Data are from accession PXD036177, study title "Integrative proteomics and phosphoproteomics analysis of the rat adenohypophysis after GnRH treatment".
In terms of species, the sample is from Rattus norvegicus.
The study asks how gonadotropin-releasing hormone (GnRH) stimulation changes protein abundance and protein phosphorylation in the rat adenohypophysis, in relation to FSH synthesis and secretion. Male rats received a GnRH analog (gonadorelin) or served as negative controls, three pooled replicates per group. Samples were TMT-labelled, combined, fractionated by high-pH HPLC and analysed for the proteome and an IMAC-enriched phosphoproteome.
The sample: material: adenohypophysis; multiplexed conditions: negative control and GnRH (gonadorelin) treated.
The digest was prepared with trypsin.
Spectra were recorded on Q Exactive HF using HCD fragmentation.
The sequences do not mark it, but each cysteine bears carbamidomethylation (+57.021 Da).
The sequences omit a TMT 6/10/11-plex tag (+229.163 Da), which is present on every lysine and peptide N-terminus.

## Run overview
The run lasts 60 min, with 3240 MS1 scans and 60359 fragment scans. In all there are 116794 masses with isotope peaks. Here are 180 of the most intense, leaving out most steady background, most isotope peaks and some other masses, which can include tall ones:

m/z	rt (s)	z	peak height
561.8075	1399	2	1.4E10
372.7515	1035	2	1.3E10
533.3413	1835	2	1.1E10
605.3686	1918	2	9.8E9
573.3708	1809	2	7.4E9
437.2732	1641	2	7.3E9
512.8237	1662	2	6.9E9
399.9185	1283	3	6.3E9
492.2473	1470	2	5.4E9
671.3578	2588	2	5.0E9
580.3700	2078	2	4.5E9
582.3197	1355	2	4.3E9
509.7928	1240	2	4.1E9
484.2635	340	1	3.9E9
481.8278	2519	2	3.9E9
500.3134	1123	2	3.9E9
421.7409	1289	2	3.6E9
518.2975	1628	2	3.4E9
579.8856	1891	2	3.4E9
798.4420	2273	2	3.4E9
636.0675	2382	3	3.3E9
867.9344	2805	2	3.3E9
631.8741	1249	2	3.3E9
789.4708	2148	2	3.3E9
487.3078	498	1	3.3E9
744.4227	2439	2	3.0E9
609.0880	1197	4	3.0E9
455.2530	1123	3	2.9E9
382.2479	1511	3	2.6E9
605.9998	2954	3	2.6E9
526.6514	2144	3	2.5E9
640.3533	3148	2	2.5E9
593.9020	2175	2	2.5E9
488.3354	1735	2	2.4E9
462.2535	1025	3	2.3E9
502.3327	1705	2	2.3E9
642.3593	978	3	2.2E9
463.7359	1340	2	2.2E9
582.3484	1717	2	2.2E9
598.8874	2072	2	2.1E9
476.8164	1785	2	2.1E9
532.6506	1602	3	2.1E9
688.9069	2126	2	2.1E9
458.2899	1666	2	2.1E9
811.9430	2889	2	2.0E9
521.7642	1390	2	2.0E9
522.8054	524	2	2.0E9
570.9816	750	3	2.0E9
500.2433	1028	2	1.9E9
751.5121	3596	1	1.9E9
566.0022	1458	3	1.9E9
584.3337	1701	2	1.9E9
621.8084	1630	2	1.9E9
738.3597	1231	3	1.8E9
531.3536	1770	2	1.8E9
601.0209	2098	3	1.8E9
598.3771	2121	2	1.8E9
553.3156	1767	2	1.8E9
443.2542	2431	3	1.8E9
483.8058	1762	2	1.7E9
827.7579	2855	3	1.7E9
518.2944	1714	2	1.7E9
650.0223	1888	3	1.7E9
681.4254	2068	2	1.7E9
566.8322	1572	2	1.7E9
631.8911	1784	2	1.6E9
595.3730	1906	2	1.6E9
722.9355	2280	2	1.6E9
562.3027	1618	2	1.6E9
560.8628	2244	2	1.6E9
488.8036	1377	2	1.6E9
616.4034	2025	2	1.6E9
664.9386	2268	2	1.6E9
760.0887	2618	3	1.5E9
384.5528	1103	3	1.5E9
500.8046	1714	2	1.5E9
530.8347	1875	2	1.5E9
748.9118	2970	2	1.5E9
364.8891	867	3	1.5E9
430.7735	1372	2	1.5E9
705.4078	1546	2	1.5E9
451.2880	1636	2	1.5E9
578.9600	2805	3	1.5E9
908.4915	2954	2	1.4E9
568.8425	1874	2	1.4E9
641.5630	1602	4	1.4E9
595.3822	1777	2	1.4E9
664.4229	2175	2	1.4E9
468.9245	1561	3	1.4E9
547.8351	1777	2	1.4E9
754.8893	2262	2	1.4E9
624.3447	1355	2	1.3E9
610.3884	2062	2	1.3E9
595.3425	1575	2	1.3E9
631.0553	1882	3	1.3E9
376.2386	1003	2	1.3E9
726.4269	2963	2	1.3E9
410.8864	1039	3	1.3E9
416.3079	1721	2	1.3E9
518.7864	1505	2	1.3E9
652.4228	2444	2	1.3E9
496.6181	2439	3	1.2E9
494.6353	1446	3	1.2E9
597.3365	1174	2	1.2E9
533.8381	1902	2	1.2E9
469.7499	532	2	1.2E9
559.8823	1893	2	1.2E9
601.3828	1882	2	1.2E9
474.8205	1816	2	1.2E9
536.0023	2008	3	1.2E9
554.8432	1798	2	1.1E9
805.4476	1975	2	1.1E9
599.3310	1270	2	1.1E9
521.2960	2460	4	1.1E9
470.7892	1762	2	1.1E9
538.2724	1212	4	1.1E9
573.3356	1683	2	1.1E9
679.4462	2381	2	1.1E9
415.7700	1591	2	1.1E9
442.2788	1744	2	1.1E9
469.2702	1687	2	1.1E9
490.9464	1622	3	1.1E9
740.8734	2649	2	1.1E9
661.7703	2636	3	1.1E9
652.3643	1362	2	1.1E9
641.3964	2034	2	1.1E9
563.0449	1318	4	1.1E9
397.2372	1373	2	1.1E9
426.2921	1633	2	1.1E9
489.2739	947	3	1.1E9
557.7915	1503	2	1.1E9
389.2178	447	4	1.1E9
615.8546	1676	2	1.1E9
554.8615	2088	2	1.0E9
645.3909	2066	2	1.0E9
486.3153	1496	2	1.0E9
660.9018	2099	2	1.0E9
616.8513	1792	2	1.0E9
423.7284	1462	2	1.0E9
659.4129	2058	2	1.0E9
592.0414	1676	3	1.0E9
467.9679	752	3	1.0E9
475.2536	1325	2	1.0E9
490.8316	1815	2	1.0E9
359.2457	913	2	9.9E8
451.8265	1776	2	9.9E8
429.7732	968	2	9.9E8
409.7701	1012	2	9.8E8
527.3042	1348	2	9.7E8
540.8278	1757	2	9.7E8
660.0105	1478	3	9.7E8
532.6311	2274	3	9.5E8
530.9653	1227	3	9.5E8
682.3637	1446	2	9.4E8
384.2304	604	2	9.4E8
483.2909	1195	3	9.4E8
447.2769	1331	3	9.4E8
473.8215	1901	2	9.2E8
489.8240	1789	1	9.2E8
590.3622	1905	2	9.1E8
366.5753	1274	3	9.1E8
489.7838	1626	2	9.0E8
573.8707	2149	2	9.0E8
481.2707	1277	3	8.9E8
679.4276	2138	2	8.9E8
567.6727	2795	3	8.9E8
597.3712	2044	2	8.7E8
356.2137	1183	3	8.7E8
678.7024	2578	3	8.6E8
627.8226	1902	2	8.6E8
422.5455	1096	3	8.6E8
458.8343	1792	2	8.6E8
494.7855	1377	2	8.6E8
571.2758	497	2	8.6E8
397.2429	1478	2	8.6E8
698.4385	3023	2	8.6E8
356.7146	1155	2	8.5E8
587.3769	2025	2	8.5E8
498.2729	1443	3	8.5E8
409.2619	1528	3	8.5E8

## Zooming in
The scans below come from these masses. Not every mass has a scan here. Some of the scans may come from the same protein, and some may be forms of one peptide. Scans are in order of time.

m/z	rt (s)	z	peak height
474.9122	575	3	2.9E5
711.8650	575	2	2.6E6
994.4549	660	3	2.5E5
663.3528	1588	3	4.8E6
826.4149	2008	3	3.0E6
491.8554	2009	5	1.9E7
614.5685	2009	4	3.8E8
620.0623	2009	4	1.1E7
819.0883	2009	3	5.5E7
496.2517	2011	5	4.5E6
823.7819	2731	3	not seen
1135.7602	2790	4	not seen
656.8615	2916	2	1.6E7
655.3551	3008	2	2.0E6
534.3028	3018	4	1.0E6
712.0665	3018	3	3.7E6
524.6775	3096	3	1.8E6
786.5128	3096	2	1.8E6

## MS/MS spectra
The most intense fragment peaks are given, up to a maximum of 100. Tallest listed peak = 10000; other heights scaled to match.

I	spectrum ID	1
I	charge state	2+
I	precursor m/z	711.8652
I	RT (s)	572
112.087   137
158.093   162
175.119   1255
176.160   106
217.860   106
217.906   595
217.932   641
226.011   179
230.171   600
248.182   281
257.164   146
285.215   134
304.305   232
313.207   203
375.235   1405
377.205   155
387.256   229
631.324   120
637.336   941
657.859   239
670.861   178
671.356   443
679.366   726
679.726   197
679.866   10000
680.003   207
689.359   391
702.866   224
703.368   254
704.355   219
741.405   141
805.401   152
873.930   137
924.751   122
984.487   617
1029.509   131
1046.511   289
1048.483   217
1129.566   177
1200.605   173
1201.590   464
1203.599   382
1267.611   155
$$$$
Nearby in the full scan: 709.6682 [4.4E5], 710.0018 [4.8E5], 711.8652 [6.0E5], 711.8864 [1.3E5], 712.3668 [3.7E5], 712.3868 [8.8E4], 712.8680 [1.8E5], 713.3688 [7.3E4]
Identified fragments:
679.866 → precursor-CH4SO(2+)
375.235 → y3
175.119 → y1
984.487 → b7-CH4SO
230.171 → whole tag
671.356 → y6-H2O
689.359 → y6
1046.511 → y9
703.368 → precursor-H2O(2+) M+1
702.866 → precursor-H2O(2+)
1048.483 → b7
158.093 → y1-NH3
377.205 → b1
805.401 → b5
257.164 → y2-NH3
741.405 → b5-CH4SO
112.087 → imm(R-NH3)
1029.509 → y9-NH3
Best match: M(ox)QQTAQDTVR [secure]

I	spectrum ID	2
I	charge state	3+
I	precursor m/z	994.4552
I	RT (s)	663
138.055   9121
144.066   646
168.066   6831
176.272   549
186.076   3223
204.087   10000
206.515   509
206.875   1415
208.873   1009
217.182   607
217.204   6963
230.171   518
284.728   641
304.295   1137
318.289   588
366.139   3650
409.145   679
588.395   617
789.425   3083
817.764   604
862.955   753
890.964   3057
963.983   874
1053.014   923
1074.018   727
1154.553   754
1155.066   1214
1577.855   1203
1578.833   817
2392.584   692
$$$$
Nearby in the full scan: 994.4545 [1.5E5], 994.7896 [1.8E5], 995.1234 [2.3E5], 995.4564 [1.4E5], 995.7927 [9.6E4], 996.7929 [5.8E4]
Identified fragments: nothing assigned
Best match: no peptide assigned

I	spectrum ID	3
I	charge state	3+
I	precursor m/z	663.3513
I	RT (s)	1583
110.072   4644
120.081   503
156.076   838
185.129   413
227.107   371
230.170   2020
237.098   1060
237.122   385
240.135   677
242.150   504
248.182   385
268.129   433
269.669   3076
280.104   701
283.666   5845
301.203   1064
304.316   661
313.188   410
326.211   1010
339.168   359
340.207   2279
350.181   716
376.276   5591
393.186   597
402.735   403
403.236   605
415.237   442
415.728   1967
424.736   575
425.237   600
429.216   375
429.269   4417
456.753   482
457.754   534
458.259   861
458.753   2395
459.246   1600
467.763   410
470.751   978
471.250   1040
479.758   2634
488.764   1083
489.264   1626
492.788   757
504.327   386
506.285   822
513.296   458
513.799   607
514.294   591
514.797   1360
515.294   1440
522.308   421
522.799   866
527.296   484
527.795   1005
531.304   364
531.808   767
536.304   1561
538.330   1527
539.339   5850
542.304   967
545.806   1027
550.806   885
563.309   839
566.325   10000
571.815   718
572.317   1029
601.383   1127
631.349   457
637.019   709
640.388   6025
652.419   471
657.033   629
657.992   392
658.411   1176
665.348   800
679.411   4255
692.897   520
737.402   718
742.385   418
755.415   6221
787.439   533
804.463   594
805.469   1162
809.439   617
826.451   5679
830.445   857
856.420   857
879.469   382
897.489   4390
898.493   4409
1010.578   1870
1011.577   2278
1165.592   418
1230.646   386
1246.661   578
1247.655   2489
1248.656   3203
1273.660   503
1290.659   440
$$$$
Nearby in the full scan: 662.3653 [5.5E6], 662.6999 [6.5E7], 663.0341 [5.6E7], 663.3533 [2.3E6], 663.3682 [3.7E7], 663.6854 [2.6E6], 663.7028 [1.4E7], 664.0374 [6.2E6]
Identified fragments:
376.276 → y1
110.072 → imm(H)
230.170 → whole tag
658.411 → y4
805.469 → y5
601.383 → y3
301.203 → y3(2+)
856.420 → b5
403.236 → y5(2+)
514.294 → b2
1246.661 → y9
120.081 → imm(F)
742.385 → b4
504.327 → y2
Best match: HFNNNPETFGPQK [probable]

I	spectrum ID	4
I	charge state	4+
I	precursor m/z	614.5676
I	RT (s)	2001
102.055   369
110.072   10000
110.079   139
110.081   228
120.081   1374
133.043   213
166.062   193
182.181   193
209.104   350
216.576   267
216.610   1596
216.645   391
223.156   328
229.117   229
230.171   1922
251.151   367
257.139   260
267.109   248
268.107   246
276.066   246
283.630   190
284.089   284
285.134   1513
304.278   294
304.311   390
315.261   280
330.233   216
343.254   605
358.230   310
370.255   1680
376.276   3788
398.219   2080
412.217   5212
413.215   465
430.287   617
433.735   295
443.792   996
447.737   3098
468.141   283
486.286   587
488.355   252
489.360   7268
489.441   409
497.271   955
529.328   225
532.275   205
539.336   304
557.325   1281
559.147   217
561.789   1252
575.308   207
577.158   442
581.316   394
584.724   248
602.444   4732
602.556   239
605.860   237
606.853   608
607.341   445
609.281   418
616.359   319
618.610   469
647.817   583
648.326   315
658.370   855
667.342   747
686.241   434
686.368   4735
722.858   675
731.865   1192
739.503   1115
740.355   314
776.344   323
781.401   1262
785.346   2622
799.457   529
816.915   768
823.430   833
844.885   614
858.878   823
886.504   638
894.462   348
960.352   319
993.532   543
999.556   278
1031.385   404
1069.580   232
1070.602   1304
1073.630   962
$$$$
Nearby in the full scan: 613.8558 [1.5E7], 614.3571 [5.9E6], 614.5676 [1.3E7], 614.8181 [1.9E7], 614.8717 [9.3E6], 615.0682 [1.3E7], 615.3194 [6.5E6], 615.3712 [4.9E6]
Identified fragments:
110.072 → imm(H)
489.360 → y2
412.217 → b5(2+)
686.368 → b4
602.444 → y3
376.276 → y1
447.737 → b6(2+)
785.346 → b12(2+)
398.219 → int FHI
230.171 → whole tag
370.255 → y4(2+)
285.134 → int FH
120.081 → imm(F)
557.325 → b3
781.401 → y11(2+)
561.789 → b8(2+)
731.865 → y10(2+)
739.503 → y4
443.792 → y5(2+)
497.271 → b7(2+)
658.370 → a4
823.430 → b5
858.878 → b13(2+)
816.915 → y12(2+)
667.342 → y9(2+)
722.858 → y10-H2O(2+)
486.286 → b2
647.817 → b10(2+)
993.532 → b7
618.610 → b14(3+)
581.316 → y7(2+)
102.055 → imm(E)
251.151 → int HI
209.104 → int HA
894.462 → b6
223.156 → int HI-CO
776.344 → b12-H2O(2+)
358.230 → b1
257.139 → int FH-CO
267.109 → int EH
276.066 → int DC
229.117 → int VE
529.328 → a3
330.233 → a1
133.043 → imm(C(cam))
Best match: QQAEHAVEGDCDFHILK [secure]

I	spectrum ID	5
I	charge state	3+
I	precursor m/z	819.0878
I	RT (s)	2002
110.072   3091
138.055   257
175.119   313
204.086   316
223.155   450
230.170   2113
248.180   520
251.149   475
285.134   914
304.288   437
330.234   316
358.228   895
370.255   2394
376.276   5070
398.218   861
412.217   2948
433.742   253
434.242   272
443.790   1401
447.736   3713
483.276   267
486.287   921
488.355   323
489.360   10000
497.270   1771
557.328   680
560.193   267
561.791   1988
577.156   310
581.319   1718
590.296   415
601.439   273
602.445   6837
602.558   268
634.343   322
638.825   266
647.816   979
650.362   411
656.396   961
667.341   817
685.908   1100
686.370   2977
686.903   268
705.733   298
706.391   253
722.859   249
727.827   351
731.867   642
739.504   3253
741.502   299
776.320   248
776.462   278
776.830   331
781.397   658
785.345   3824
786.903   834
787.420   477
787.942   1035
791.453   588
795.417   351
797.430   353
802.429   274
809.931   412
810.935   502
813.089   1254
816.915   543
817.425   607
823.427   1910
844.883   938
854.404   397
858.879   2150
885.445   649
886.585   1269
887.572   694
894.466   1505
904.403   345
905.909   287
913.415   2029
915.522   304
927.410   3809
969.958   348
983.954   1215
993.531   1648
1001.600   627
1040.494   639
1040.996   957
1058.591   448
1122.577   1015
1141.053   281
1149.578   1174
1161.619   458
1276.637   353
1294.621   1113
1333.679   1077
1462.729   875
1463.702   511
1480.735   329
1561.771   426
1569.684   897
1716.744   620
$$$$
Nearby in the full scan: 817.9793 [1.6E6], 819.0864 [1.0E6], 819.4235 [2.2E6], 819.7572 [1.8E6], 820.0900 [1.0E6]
Same neutral mass as scan 4, in a different charge state and at about the same time. Recurring here: that scan's y4, y4(2+), y5(2+), y7(2+), y9(2+), y10(2+), y11(2+) and y12(2+).
Identified fragments:
489.360 → y2
602.445 → y3
376.276 → y1
785.345 → b12(2+)
927.410 → b14(2+)
447.736 → b6(2+)
739.504 → y4
110.072 → imm(H)
686.370 → b4
412.217 → b5(2+)
370.255 → y4(2+)
858.879 → b13(2+)
230.170 → whole tag
561.791 → b8(2+)
823.427 → b5
497.270 → b7(2+)
581.319 → y7(2+)
993.531 → b7
894.466 → b6
443.790 → y5(2+)
813.089 → precursor-H2O(3+)
983.954 → b15(2+)
1294.621 → b10
1333.679 → y9
1122.577 → b8
647.816 → b10(2+)
1040.996 → y16-NH3(2+)
486.287 → b2
285.134 → int FH
1569.684 → b12
358.228 → b1
1462.729 → y10
398.218 → int FHI
667.341 → y9(2+)
557.328 → b3
781.397 → y11(2+)
885.445 → y13(2+)
731.867 → y10(2+)
1040.494 → b16(2+)
1001.600 → y6
1716.744 → b13
816.915 → y12(2+)
251.149 → int HI
1161.619 → y7
223.155 → int HI-CO
590.296 → b9(2+)
727.827 → b11(2+)
776.830 → b12-NH3(2+)
330.234 → a1
560.193 → int CDFH
638.825 → y8(2+)
722.859 → y10-H2O(2+)
Best match: QQAEHAVEGDCDFHILK [secure]

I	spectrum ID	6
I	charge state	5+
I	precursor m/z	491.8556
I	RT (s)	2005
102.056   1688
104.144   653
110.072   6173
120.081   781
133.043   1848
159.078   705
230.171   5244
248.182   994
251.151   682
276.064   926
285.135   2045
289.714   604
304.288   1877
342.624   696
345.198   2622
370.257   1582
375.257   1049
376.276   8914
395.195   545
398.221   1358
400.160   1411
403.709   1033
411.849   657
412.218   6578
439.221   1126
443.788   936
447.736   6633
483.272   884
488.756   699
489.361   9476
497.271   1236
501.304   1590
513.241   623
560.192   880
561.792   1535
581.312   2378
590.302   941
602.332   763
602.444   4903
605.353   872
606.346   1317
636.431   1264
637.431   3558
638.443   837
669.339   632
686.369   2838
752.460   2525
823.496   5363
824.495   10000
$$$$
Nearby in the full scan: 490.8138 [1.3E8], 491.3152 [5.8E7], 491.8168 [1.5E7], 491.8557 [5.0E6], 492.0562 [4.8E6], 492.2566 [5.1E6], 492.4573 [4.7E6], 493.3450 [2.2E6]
Same neutral mass as scan 5, in a different charge state and at about the same time. The peaks in common include that scan's b7(2+), b8(2+), b9(2+), y1, y2, y3, y4(2+) and y5(2+).
Identified fragments:
489.361 → y2
376.276 → y1
447.736 → b6(2+)
412.218 → b5(2+)
110.072 → imm(H)
230.171 → whole tag
602.444 → y3
686.369 → b4
285.135 → int FH
133.043 → imm(C(cam))
102.056 → imm(E)
501.304 → y6(2+)
370.257 → y4(2+)
561.792 → b8(2+)
400.160 → int DFH
398.221 → int FHI
497.271 → b7(2+)
439.221 → b6-NH3(2+)
403.709 → b5-NH3(2+)
590.302 → b9(2+)
443.788 → y5(2+)
276.064 → int DC
560.192 → int CDFH
120.081 → imm(F)
488.756 → b7-NH3(2+)
251.151 → int HI
669.339 → b4-NH3
Best match: QQAEHAVEGDCDFHILK [secure]

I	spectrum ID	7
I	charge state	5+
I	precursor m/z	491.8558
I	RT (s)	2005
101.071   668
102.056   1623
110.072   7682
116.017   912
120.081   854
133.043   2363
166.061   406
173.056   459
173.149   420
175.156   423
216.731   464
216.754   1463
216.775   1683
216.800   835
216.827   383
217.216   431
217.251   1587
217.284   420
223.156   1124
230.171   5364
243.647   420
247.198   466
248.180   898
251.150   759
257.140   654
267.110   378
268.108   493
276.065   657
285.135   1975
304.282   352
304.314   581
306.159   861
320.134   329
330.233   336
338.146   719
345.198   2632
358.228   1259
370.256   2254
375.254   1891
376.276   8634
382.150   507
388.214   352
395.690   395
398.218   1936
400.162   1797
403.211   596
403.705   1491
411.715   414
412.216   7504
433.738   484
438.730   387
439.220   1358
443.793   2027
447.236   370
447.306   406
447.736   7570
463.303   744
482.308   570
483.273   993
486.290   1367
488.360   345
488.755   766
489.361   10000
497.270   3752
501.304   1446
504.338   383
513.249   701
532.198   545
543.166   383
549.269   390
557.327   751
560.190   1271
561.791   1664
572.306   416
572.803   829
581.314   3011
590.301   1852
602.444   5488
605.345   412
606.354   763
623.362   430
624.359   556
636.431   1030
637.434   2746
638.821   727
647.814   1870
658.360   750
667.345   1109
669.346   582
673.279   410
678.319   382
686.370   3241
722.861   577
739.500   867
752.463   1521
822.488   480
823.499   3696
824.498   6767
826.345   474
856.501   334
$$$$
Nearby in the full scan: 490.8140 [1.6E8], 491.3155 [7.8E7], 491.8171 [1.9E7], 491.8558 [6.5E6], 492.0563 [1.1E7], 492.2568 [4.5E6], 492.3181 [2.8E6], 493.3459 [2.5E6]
The same precursor as scan 6 and at about the same time. The peaks in common include that scan's b8(2+), b9(2+), y1, y2, y3, y4(2+), y5(2+) and y6(2+).
Identified fragments:
489.361 → y2
376.276 → y1
110.072 → imm(H)
447.736 → b6(2+)
412.216 → b5(2+)
602.444 → y3
230.171 → whole tag
497.270 → b7(2+)
686.370 → b4
581.314 → y7(2+)
133.043 → imm(C(cam))
370.256 → y4(2+)
443.793 → y5(2+)
285.135 → int FH
398.218 → int FHI
647.814 → b10(2+)
590.301 → b9(2+)
400.162 → int DFH
561.791 → b8(2+)
102.056 → imm(E)
403.705 → b5-NH3(2+)
501.304 → y6(2+)
486.290 → b2
439.220 → b6-NH3(2+)
560.190 → int CDFH
358.228 → b1
223.156 → int HI-CO
667.345 → y9(2+)
739.500 → y4
120.081 → imm(F)
572.803 → y7-NH3(2+)
488.755 → b7-NH3(2+)
251.150 → int HI
557.327 → b3
338.146 → int AEH
513.249 → int DFHI
101.071 → imm(Q)
276.065 → int DC
257.140 → int FH-CO
403.211 → b5-H2O(2+)
669.346 → b4-NH3
722.861 → y10-H2O(2+)
173.056 → int GD
572.306 → y7-H2O(2+)
438.730 → b6-H2O(2+)
267.110 → int EH
330.233 → a1
320.134 → int AEH-H2O
Best match: QQAEHAVEGDCDFHILK [secure]

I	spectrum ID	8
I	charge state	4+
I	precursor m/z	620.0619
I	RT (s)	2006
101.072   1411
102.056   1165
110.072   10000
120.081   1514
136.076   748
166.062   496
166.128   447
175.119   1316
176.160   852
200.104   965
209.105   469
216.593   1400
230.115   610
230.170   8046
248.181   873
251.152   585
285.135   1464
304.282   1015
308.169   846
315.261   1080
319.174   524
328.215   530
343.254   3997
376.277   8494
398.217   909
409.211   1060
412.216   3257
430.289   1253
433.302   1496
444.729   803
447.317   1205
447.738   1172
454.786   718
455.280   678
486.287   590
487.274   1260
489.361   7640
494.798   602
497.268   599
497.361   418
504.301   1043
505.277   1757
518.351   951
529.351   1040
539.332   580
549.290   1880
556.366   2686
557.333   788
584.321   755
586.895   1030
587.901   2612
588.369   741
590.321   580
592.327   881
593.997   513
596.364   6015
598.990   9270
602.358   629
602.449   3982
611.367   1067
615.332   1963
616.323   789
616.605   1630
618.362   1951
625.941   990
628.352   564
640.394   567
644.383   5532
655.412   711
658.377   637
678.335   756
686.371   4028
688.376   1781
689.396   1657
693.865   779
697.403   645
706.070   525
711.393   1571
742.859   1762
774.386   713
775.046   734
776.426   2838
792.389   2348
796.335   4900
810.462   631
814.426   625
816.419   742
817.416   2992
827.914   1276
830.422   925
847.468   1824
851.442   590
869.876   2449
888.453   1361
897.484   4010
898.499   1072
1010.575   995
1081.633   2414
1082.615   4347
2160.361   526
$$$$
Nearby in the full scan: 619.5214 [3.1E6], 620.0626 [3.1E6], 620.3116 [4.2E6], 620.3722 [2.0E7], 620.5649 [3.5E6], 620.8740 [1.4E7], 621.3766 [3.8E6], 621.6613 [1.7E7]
Compared with scan 7, this peptide measures about 21.98 Da heavier. Recurring here: that scan's b3, b4, b5(2+), b6(2+), b7(2+), y1, y2 and y3. Shifted by that mass, divided by the ion's charge: scan 7's y9(2+) to 678.335.
Identified fragments:
110.072 → imm(H)
376.277 → y1
230.170 → whole tag
489.361 → y2
796.335 → b12(2+)
686.371 → b4
602.449 → y3
412.216 → b5(2+)
869.876 → b13(2+)
792.389 → y11(2+)
742.859 → y10(2+)
120.081 → imm(F)
101.072 → imm(Q)
827.914 → y12(2+)
447.738 → b6(2+)
102.056 → imm(E)
625.941 → b14(3+)
557.333 → b3
678.335 → y9(2+)
658.377 → a4
497.268 → b7(2+)
486.287 → b2
Best match: QQAEHAVEGDCDFHILK plus a sodium ion in place of a proton (+21.982 Da), site not determined [probable]

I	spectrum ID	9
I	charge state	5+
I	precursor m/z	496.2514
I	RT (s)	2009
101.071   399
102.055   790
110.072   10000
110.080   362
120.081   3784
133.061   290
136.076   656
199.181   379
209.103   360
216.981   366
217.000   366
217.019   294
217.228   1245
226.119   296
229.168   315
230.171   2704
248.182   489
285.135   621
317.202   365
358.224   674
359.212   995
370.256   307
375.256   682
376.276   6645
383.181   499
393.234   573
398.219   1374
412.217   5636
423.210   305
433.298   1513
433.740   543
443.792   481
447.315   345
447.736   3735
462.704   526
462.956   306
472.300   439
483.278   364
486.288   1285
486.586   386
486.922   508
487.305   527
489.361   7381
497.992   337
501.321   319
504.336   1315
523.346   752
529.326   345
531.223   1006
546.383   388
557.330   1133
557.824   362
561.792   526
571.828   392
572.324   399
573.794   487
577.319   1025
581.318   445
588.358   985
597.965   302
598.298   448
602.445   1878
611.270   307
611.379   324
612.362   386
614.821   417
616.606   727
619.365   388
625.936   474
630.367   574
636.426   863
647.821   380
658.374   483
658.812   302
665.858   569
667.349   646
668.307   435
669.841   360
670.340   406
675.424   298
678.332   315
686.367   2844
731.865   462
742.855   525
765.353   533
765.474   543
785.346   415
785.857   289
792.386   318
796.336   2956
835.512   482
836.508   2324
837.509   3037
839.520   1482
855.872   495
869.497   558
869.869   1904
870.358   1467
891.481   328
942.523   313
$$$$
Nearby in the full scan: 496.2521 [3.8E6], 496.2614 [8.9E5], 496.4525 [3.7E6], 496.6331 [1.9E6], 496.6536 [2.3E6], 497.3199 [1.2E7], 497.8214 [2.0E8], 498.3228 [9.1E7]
Same neutral mass as scan 8, in a different charge state and at about the same time. The peaks in common include scan 8's b13(2+), b14(3+), y1, y2, y3, y9(2+), y10(2+) and y11(2+).
Identified fragments:
110.072 → imm(H)
489.361 → y2
376.276 → y1
412.217 → b5(2+)
120.081 → imm(F)
447.736 → b6(2+)
796.336 → b12(2+)
686.367 → b4
230.171 → whole tag
869.869 → b13(2+)
602.445 → y3
398.219 → int FHI
486.288 → b2
557.330 → b3
102.055 → imm(E)
285.135 → int FH
561.792 → b8(2+)
742.855 → y10(2+)
658.374 → a4
443.792 → y5(2+)
625.936 → b14(3+)
598.298 → y13(3+) M+1
581.318 → y7(2+)
101.071 → imm(Q)
209.103 → int HA
529.326 → a3
792.386 → y11(2+)
678.332 → y9(2+)
370.256 → y4(2+)
597.965 → y13(3+)
658.812 → b10(2+)
Best match: QQAEHAVEGDCDFHILK, carrying a sodium ion in place of a proton (+21.982 Da) at an undetermined site [probable]

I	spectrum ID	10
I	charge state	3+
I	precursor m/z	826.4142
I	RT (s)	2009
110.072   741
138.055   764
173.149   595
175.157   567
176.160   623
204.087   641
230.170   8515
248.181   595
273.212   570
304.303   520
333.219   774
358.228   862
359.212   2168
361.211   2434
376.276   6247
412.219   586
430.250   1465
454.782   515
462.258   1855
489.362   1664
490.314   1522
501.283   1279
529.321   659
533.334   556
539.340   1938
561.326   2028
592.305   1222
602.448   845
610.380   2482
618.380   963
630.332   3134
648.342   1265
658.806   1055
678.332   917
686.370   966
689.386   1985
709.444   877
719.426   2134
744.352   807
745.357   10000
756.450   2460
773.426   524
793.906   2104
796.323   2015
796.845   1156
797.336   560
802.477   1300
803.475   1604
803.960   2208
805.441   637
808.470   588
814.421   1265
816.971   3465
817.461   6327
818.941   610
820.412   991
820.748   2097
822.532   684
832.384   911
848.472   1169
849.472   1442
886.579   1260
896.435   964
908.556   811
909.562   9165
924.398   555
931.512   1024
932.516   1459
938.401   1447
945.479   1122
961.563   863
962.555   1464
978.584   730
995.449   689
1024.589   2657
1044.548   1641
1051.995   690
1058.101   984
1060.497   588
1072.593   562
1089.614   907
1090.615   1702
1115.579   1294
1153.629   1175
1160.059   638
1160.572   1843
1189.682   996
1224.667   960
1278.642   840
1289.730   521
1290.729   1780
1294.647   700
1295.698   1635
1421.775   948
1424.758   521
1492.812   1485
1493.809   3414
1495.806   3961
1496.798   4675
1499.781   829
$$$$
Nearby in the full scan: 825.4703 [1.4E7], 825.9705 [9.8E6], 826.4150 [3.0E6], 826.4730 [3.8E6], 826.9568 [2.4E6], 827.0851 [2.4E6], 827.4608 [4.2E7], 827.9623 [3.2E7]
The same neutral mass as scan 9, in a different charge state and at about the same time. A modification may sit on another residue here, which would move the fragments between the two sites. Shared peaks include scan 9's b4, b5(2+), b12(2+), y1, y2, y3 and y9(2+).
Identified fragments:
230.170 → whole tag
376.276 → y1
820.748 → precursor-NH3(3+)
796.323 → b12(2+)
489.362 → y2
938.401 → b14(2+)
886.579 → y5
592.305 → y7(2+)
820.412 → precursor-H2O(3+)
686.370 → b4
896.435 → y13(2+)
678.332 → y9(2+)
358.228 → b1
602.448 → y3
110.072 → imm(H)
1294.647 → b10
1051.995 → y16-NH3(2+)
529.321 → a3
1060.497 → y16(2+)
412.219 → b5(2+)
Best match: QQAEHAVEGDCDFHILK with a sodium ion in place of a proton (+21.982 Da); the site is not settled [probable]

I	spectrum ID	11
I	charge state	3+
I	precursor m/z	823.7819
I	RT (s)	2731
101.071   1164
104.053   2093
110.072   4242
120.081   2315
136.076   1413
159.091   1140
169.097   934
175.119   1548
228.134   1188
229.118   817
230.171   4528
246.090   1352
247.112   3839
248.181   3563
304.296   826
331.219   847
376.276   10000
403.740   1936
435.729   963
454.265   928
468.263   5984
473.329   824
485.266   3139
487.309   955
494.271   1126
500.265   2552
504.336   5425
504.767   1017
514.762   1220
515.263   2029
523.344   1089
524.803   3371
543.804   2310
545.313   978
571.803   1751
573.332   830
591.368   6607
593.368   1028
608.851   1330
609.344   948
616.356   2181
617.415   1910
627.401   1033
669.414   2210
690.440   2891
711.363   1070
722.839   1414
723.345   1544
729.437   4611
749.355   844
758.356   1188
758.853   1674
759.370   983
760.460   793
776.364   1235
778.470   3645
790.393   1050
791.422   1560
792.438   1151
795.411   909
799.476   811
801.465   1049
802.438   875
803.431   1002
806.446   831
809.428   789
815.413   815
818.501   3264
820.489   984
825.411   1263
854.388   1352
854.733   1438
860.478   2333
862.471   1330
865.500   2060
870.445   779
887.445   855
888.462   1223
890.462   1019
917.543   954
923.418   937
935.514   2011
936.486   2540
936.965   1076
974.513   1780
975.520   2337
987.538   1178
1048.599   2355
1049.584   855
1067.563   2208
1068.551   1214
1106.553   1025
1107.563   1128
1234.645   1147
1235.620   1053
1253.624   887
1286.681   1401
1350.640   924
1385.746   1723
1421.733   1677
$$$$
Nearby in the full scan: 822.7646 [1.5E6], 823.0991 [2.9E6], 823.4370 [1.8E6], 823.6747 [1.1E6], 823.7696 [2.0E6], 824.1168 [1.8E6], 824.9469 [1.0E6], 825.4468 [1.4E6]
Identified fragments:
376.276 → y1
468.263 → b6(2+)
230.171 → whole tag
110.072 → imm(H)
778.470 → y5
524.803 → b7(2+)
1048.599 → b7
120.081 → imm(F)
669.414 → b4
1067.563 → y8
865.500 → y6
935.514 → b6
403.740 → b5(2+)
1385.746 → b10-NH3
1421.733 → y11
608.851 → b9(2+)
101.071 → imm(Q)
159.091 → imm(W)
523.344 → y2
711.363 → y11(2+)
1235.620 → y9-H2O
1253.624 → y9
331.219 → b1
573.332 → b8(2+)
760.460 → y5-H2O
Best match: TPLQHELPAWSDSPSAFK [secure]

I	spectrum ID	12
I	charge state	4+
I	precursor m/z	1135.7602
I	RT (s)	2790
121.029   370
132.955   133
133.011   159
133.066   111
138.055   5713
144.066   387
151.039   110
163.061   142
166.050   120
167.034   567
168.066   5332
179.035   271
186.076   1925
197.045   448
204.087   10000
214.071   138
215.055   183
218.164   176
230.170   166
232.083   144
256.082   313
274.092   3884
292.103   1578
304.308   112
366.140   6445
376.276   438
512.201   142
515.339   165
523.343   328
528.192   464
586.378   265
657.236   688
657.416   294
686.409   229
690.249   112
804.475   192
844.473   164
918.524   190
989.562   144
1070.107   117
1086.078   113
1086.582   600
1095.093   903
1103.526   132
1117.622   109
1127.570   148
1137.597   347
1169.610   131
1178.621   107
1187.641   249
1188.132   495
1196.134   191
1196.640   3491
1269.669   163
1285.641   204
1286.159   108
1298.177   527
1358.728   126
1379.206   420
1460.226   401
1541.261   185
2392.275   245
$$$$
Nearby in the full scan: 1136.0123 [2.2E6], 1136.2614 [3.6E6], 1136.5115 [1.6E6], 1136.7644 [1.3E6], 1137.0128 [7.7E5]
Identified fragments:
204.087 → ox HexNAc
366.140 → ox HexHexNAc
138.055 → ox HexNAc fragment
168.066 → ox HexNAc-2H2O
274.092 → ox NeuAc-H2O
1196.640 → Y1(2+)
186.076 → ox HexNAc-H2O
292.103 → ox NeuAc
1095.093 → Y0(2+)
657.236 → ox HexHexNAcNeuAc
1298.177 → Y2(2+)
528.192 → ox Hex2HexNAc
376.276 → y1
1379.206 → Y3(2+)
1460.226 → Y4(2+)
144.066 → ox HexNAc fragment
523.343 → y2
657.416 → b5
586.378 → b4
2392.275 → Y1
686.409 → y3
804.475 → b6
918.524 → b7
1541.261 → Y5(2+)
230.170 → whole tag
515.339 → b3
844.473 → y5
1269.669 → Y1+Fuc(2+)
989.562 → b8
512.201 → ox HexHexNAcFuc
1117.622 → b9
Best match: TALAAFNAQNN(HexNAc4Hex5Fuc1NeuAc2)GTYFK [probable]

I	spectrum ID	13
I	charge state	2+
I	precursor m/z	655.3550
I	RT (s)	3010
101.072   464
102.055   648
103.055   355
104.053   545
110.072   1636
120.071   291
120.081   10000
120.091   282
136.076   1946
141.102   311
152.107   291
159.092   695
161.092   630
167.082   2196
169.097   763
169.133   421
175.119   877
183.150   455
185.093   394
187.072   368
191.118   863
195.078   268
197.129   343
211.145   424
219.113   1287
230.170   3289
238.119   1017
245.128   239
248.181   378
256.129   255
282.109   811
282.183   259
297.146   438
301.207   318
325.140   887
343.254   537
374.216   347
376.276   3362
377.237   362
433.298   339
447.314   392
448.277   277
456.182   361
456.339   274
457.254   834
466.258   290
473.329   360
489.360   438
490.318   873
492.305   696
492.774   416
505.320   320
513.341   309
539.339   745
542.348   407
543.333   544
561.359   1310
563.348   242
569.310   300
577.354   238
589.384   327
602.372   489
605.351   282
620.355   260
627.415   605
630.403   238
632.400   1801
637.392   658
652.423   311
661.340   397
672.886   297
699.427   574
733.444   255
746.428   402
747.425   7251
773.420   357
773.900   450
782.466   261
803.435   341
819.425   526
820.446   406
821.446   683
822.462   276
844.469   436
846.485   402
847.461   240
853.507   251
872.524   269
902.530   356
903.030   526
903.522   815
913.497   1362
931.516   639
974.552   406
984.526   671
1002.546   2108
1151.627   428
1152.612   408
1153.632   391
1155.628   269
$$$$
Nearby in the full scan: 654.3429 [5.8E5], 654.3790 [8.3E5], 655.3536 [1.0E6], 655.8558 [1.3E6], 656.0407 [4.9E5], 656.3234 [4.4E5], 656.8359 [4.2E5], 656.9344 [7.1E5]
Identified fragments:
120.081 → imm(F)
747.425 → b5
230.170 → whole tag
1002.546 → b8
632.400 → b4
913.497 → b7-H2O
561.359 → b3
238.119 → int PSA-H2O
984.526 → b8-H2O
931.516 → b7
161.092 → y2
844.469 → b6
974.552 → a8
301.207 → b1
448.277 → b2
256.129 → int PSA
Best match: AFLADPSAFAA [secure]

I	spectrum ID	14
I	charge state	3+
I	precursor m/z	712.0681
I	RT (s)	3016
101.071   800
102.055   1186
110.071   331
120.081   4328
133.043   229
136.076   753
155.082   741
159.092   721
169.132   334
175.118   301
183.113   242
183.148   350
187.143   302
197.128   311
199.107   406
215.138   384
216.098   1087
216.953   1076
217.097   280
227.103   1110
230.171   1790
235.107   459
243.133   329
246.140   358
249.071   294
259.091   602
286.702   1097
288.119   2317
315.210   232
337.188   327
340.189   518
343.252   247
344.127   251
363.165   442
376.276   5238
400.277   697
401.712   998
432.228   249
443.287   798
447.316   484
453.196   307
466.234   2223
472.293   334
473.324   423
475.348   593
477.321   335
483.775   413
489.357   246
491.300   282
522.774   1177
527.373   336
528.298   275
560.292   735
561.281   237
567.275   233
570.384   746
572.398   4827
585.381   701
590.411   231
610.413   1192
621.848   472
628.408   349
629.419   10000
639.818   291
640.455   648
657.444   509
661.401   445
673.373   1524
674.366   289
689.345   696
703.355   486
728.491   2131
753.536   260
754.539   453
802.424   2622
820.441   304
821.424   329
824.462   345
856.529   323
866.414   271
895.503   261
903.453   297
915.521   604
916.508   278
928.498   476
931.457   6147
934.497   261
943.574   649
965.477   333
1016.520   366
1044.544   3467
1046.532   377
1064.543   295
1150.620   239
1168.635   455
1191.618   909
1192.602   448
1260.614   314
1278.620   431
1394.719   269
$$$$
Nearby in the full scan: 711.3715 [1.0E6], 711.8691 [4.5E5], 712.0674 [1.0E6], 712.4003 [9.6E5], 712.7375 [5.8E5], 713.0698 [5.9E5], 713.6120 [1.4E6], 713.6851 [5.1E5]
Identified fragments:
629.419 → y4
931.457 → b6
376.276 → y1
572.398 → y3
120.081 → imm(F)
1044.544 → b7
802.424 → b5
728.491 → y5
230.171 → whole tag
673.373 → b4
102.055 → imm(E)
286.702 → y3(2+)
216.098 → int SQ
1191.618 → b8
101.071 → imm(Q)
155.082 → int GP
560.292 → b3
943.574 → y7
259.091 → int EE
475.348 → y2
235.107 → int FS
363.165 → int FSQ
1278.620 → b9
215.138 → int LE-CO
169.132 → int PV-CO
472.293 → y7(2+)
243.133 → int LE
856.529 → y6
1260.614 → b9-H2O
197.128 → int PV
217.097 → int FS-H2O
432.228 → b2
315.210 → y4(2+)
Best match: SDQLEELFSQVGPVK [secure]

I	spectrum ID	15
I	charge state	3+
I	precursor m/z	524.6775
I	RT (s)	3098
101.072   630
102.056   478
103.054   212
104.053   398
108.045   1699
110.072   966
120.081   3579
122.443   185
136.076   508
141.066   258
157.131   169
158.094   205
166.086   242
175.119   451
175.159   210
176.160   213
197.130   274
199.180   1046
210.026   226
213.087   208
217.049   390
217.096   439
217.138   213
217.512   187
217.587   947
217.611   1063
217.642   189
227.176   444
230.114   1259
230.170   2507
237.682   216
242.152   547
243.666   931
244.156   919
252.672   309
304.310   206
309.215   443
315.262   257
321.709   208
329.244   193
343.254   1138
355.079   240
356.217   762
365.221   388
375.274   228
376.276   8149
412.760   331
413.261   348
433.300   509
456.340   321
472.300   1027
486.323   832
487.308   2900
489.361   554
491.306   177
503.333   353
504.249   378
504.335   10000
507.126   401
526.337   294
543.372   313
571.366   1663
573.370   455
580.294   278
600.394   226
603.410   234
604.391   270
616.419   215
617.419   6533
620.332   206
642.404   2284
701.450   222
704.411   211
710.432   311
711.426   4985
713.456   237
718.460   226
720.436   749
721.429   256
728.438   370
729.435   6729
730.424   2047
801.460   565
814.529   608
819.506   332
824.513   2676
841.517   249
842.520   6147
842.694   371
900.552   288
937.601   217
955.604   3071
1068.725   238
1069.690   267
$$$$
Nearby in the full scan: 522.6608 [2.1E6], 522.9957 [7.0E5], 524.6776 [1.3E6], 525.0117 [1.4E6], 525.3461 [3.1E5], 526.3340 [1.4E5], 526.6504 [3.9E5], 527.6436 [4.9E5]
Identified fragments:
504.335 → y2
376.276 → y1
729.435 → b5
617.419 → y3
842.520 → b6
711.426 → b5-H2O
955.604 → b7
487.308 → y2-NH3
824.513 → b6-H2O
230.170 → whole tag
642.404 → b4
571.366 → b3
343.254 → b1
199.180 → int LL-CO
472.300 → b2
244.156 → y2-NH3(2+)
486.323 → y2-H2O
101.072 → imm(Q)
814.529 → a6
242.152 → int LQ
102.056 → imm(E)
227.176 → int LL
309.215 → y3(2+)
543.372 → a3
252.672 → y2(2+)
315.262 → a1
600.394 → y3-NH3
937.601 → b7-H2O
Best match: LEVASLLLQK [secure]

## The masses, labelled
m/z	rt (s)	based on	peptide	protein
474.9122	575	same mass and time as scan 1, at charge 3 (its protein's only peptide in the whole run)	M(ox)QQTAQDTVR	Bbip1 (rests on one peptide)
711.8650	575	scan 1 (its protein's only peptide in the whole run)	M(ox)QQTAQDTVR	Bbip1 (rests on one peptide)
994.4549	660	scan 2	unassigned	-
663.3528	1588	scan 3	HFNNNPETFGPQK	Rbm28
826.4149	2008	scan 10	QQAEHAVEGDCDFHILK + a sodium ion in place of a proton (+21.982 Da) (site open)	Ahsg
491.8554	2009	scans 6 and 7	QQAEHAVEGDCDFHILK	Ahsg
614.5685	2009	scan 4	QQAEHAVEGDCDFHILK	Ahsg
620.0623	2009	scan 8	QQAEHAVEGDCDFHILK plus a sodium ion in place of a proton (+21.982 Da), site not determined	Ahsg
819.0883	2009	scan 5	QQAEHAVEGDCDFHILK	Ahsg
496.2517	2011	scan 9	QQAEHAVEGDCDFHILK, carrying a sodium ion in place of a proton (+21.982 Da) at an undetermined site	Ahsg
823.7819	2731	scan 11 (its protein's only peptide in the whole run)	TPLQHELPAWSDSPSAFK	Nt5dc3 (rests on one peptide)
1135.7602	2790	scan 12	TALAAFNAQNN(HexNAc4Hex5Fuc1NeuAc2)GTYFK	Ahsg
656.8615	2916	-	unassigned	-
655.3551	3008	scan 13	AFLADPSAFAA	Rplp0
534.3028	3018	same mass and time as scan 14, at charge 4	SDQLEELFSQVGPVK	Rbm28
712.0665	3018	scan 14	SDQLEELFSQVGPVK	Rbm28
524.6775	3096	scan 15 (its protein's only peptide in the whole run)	LEVASLLLQK	Ank3 (rests on one peptide)
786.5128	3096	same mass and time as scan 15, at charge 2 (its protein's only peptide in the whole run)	LEVASLLLQK	Ank3 (rests on one peptide)

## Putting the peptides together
- Scans 3 and 14: 2 peptides of RNA-binding protein 28 (Rbm28, A0A0G2JVD0). These scans cover residues 17-31 and 500-512 of its 700 residues.
- Scans 4, 5, 6, 7, 8, 9, 10 and 12: 2 peptides of Alpha-2-HS-glycoprotein (Ahsg, P24090). These scans cover residues 104-120 and 166-181 of its 352 residues.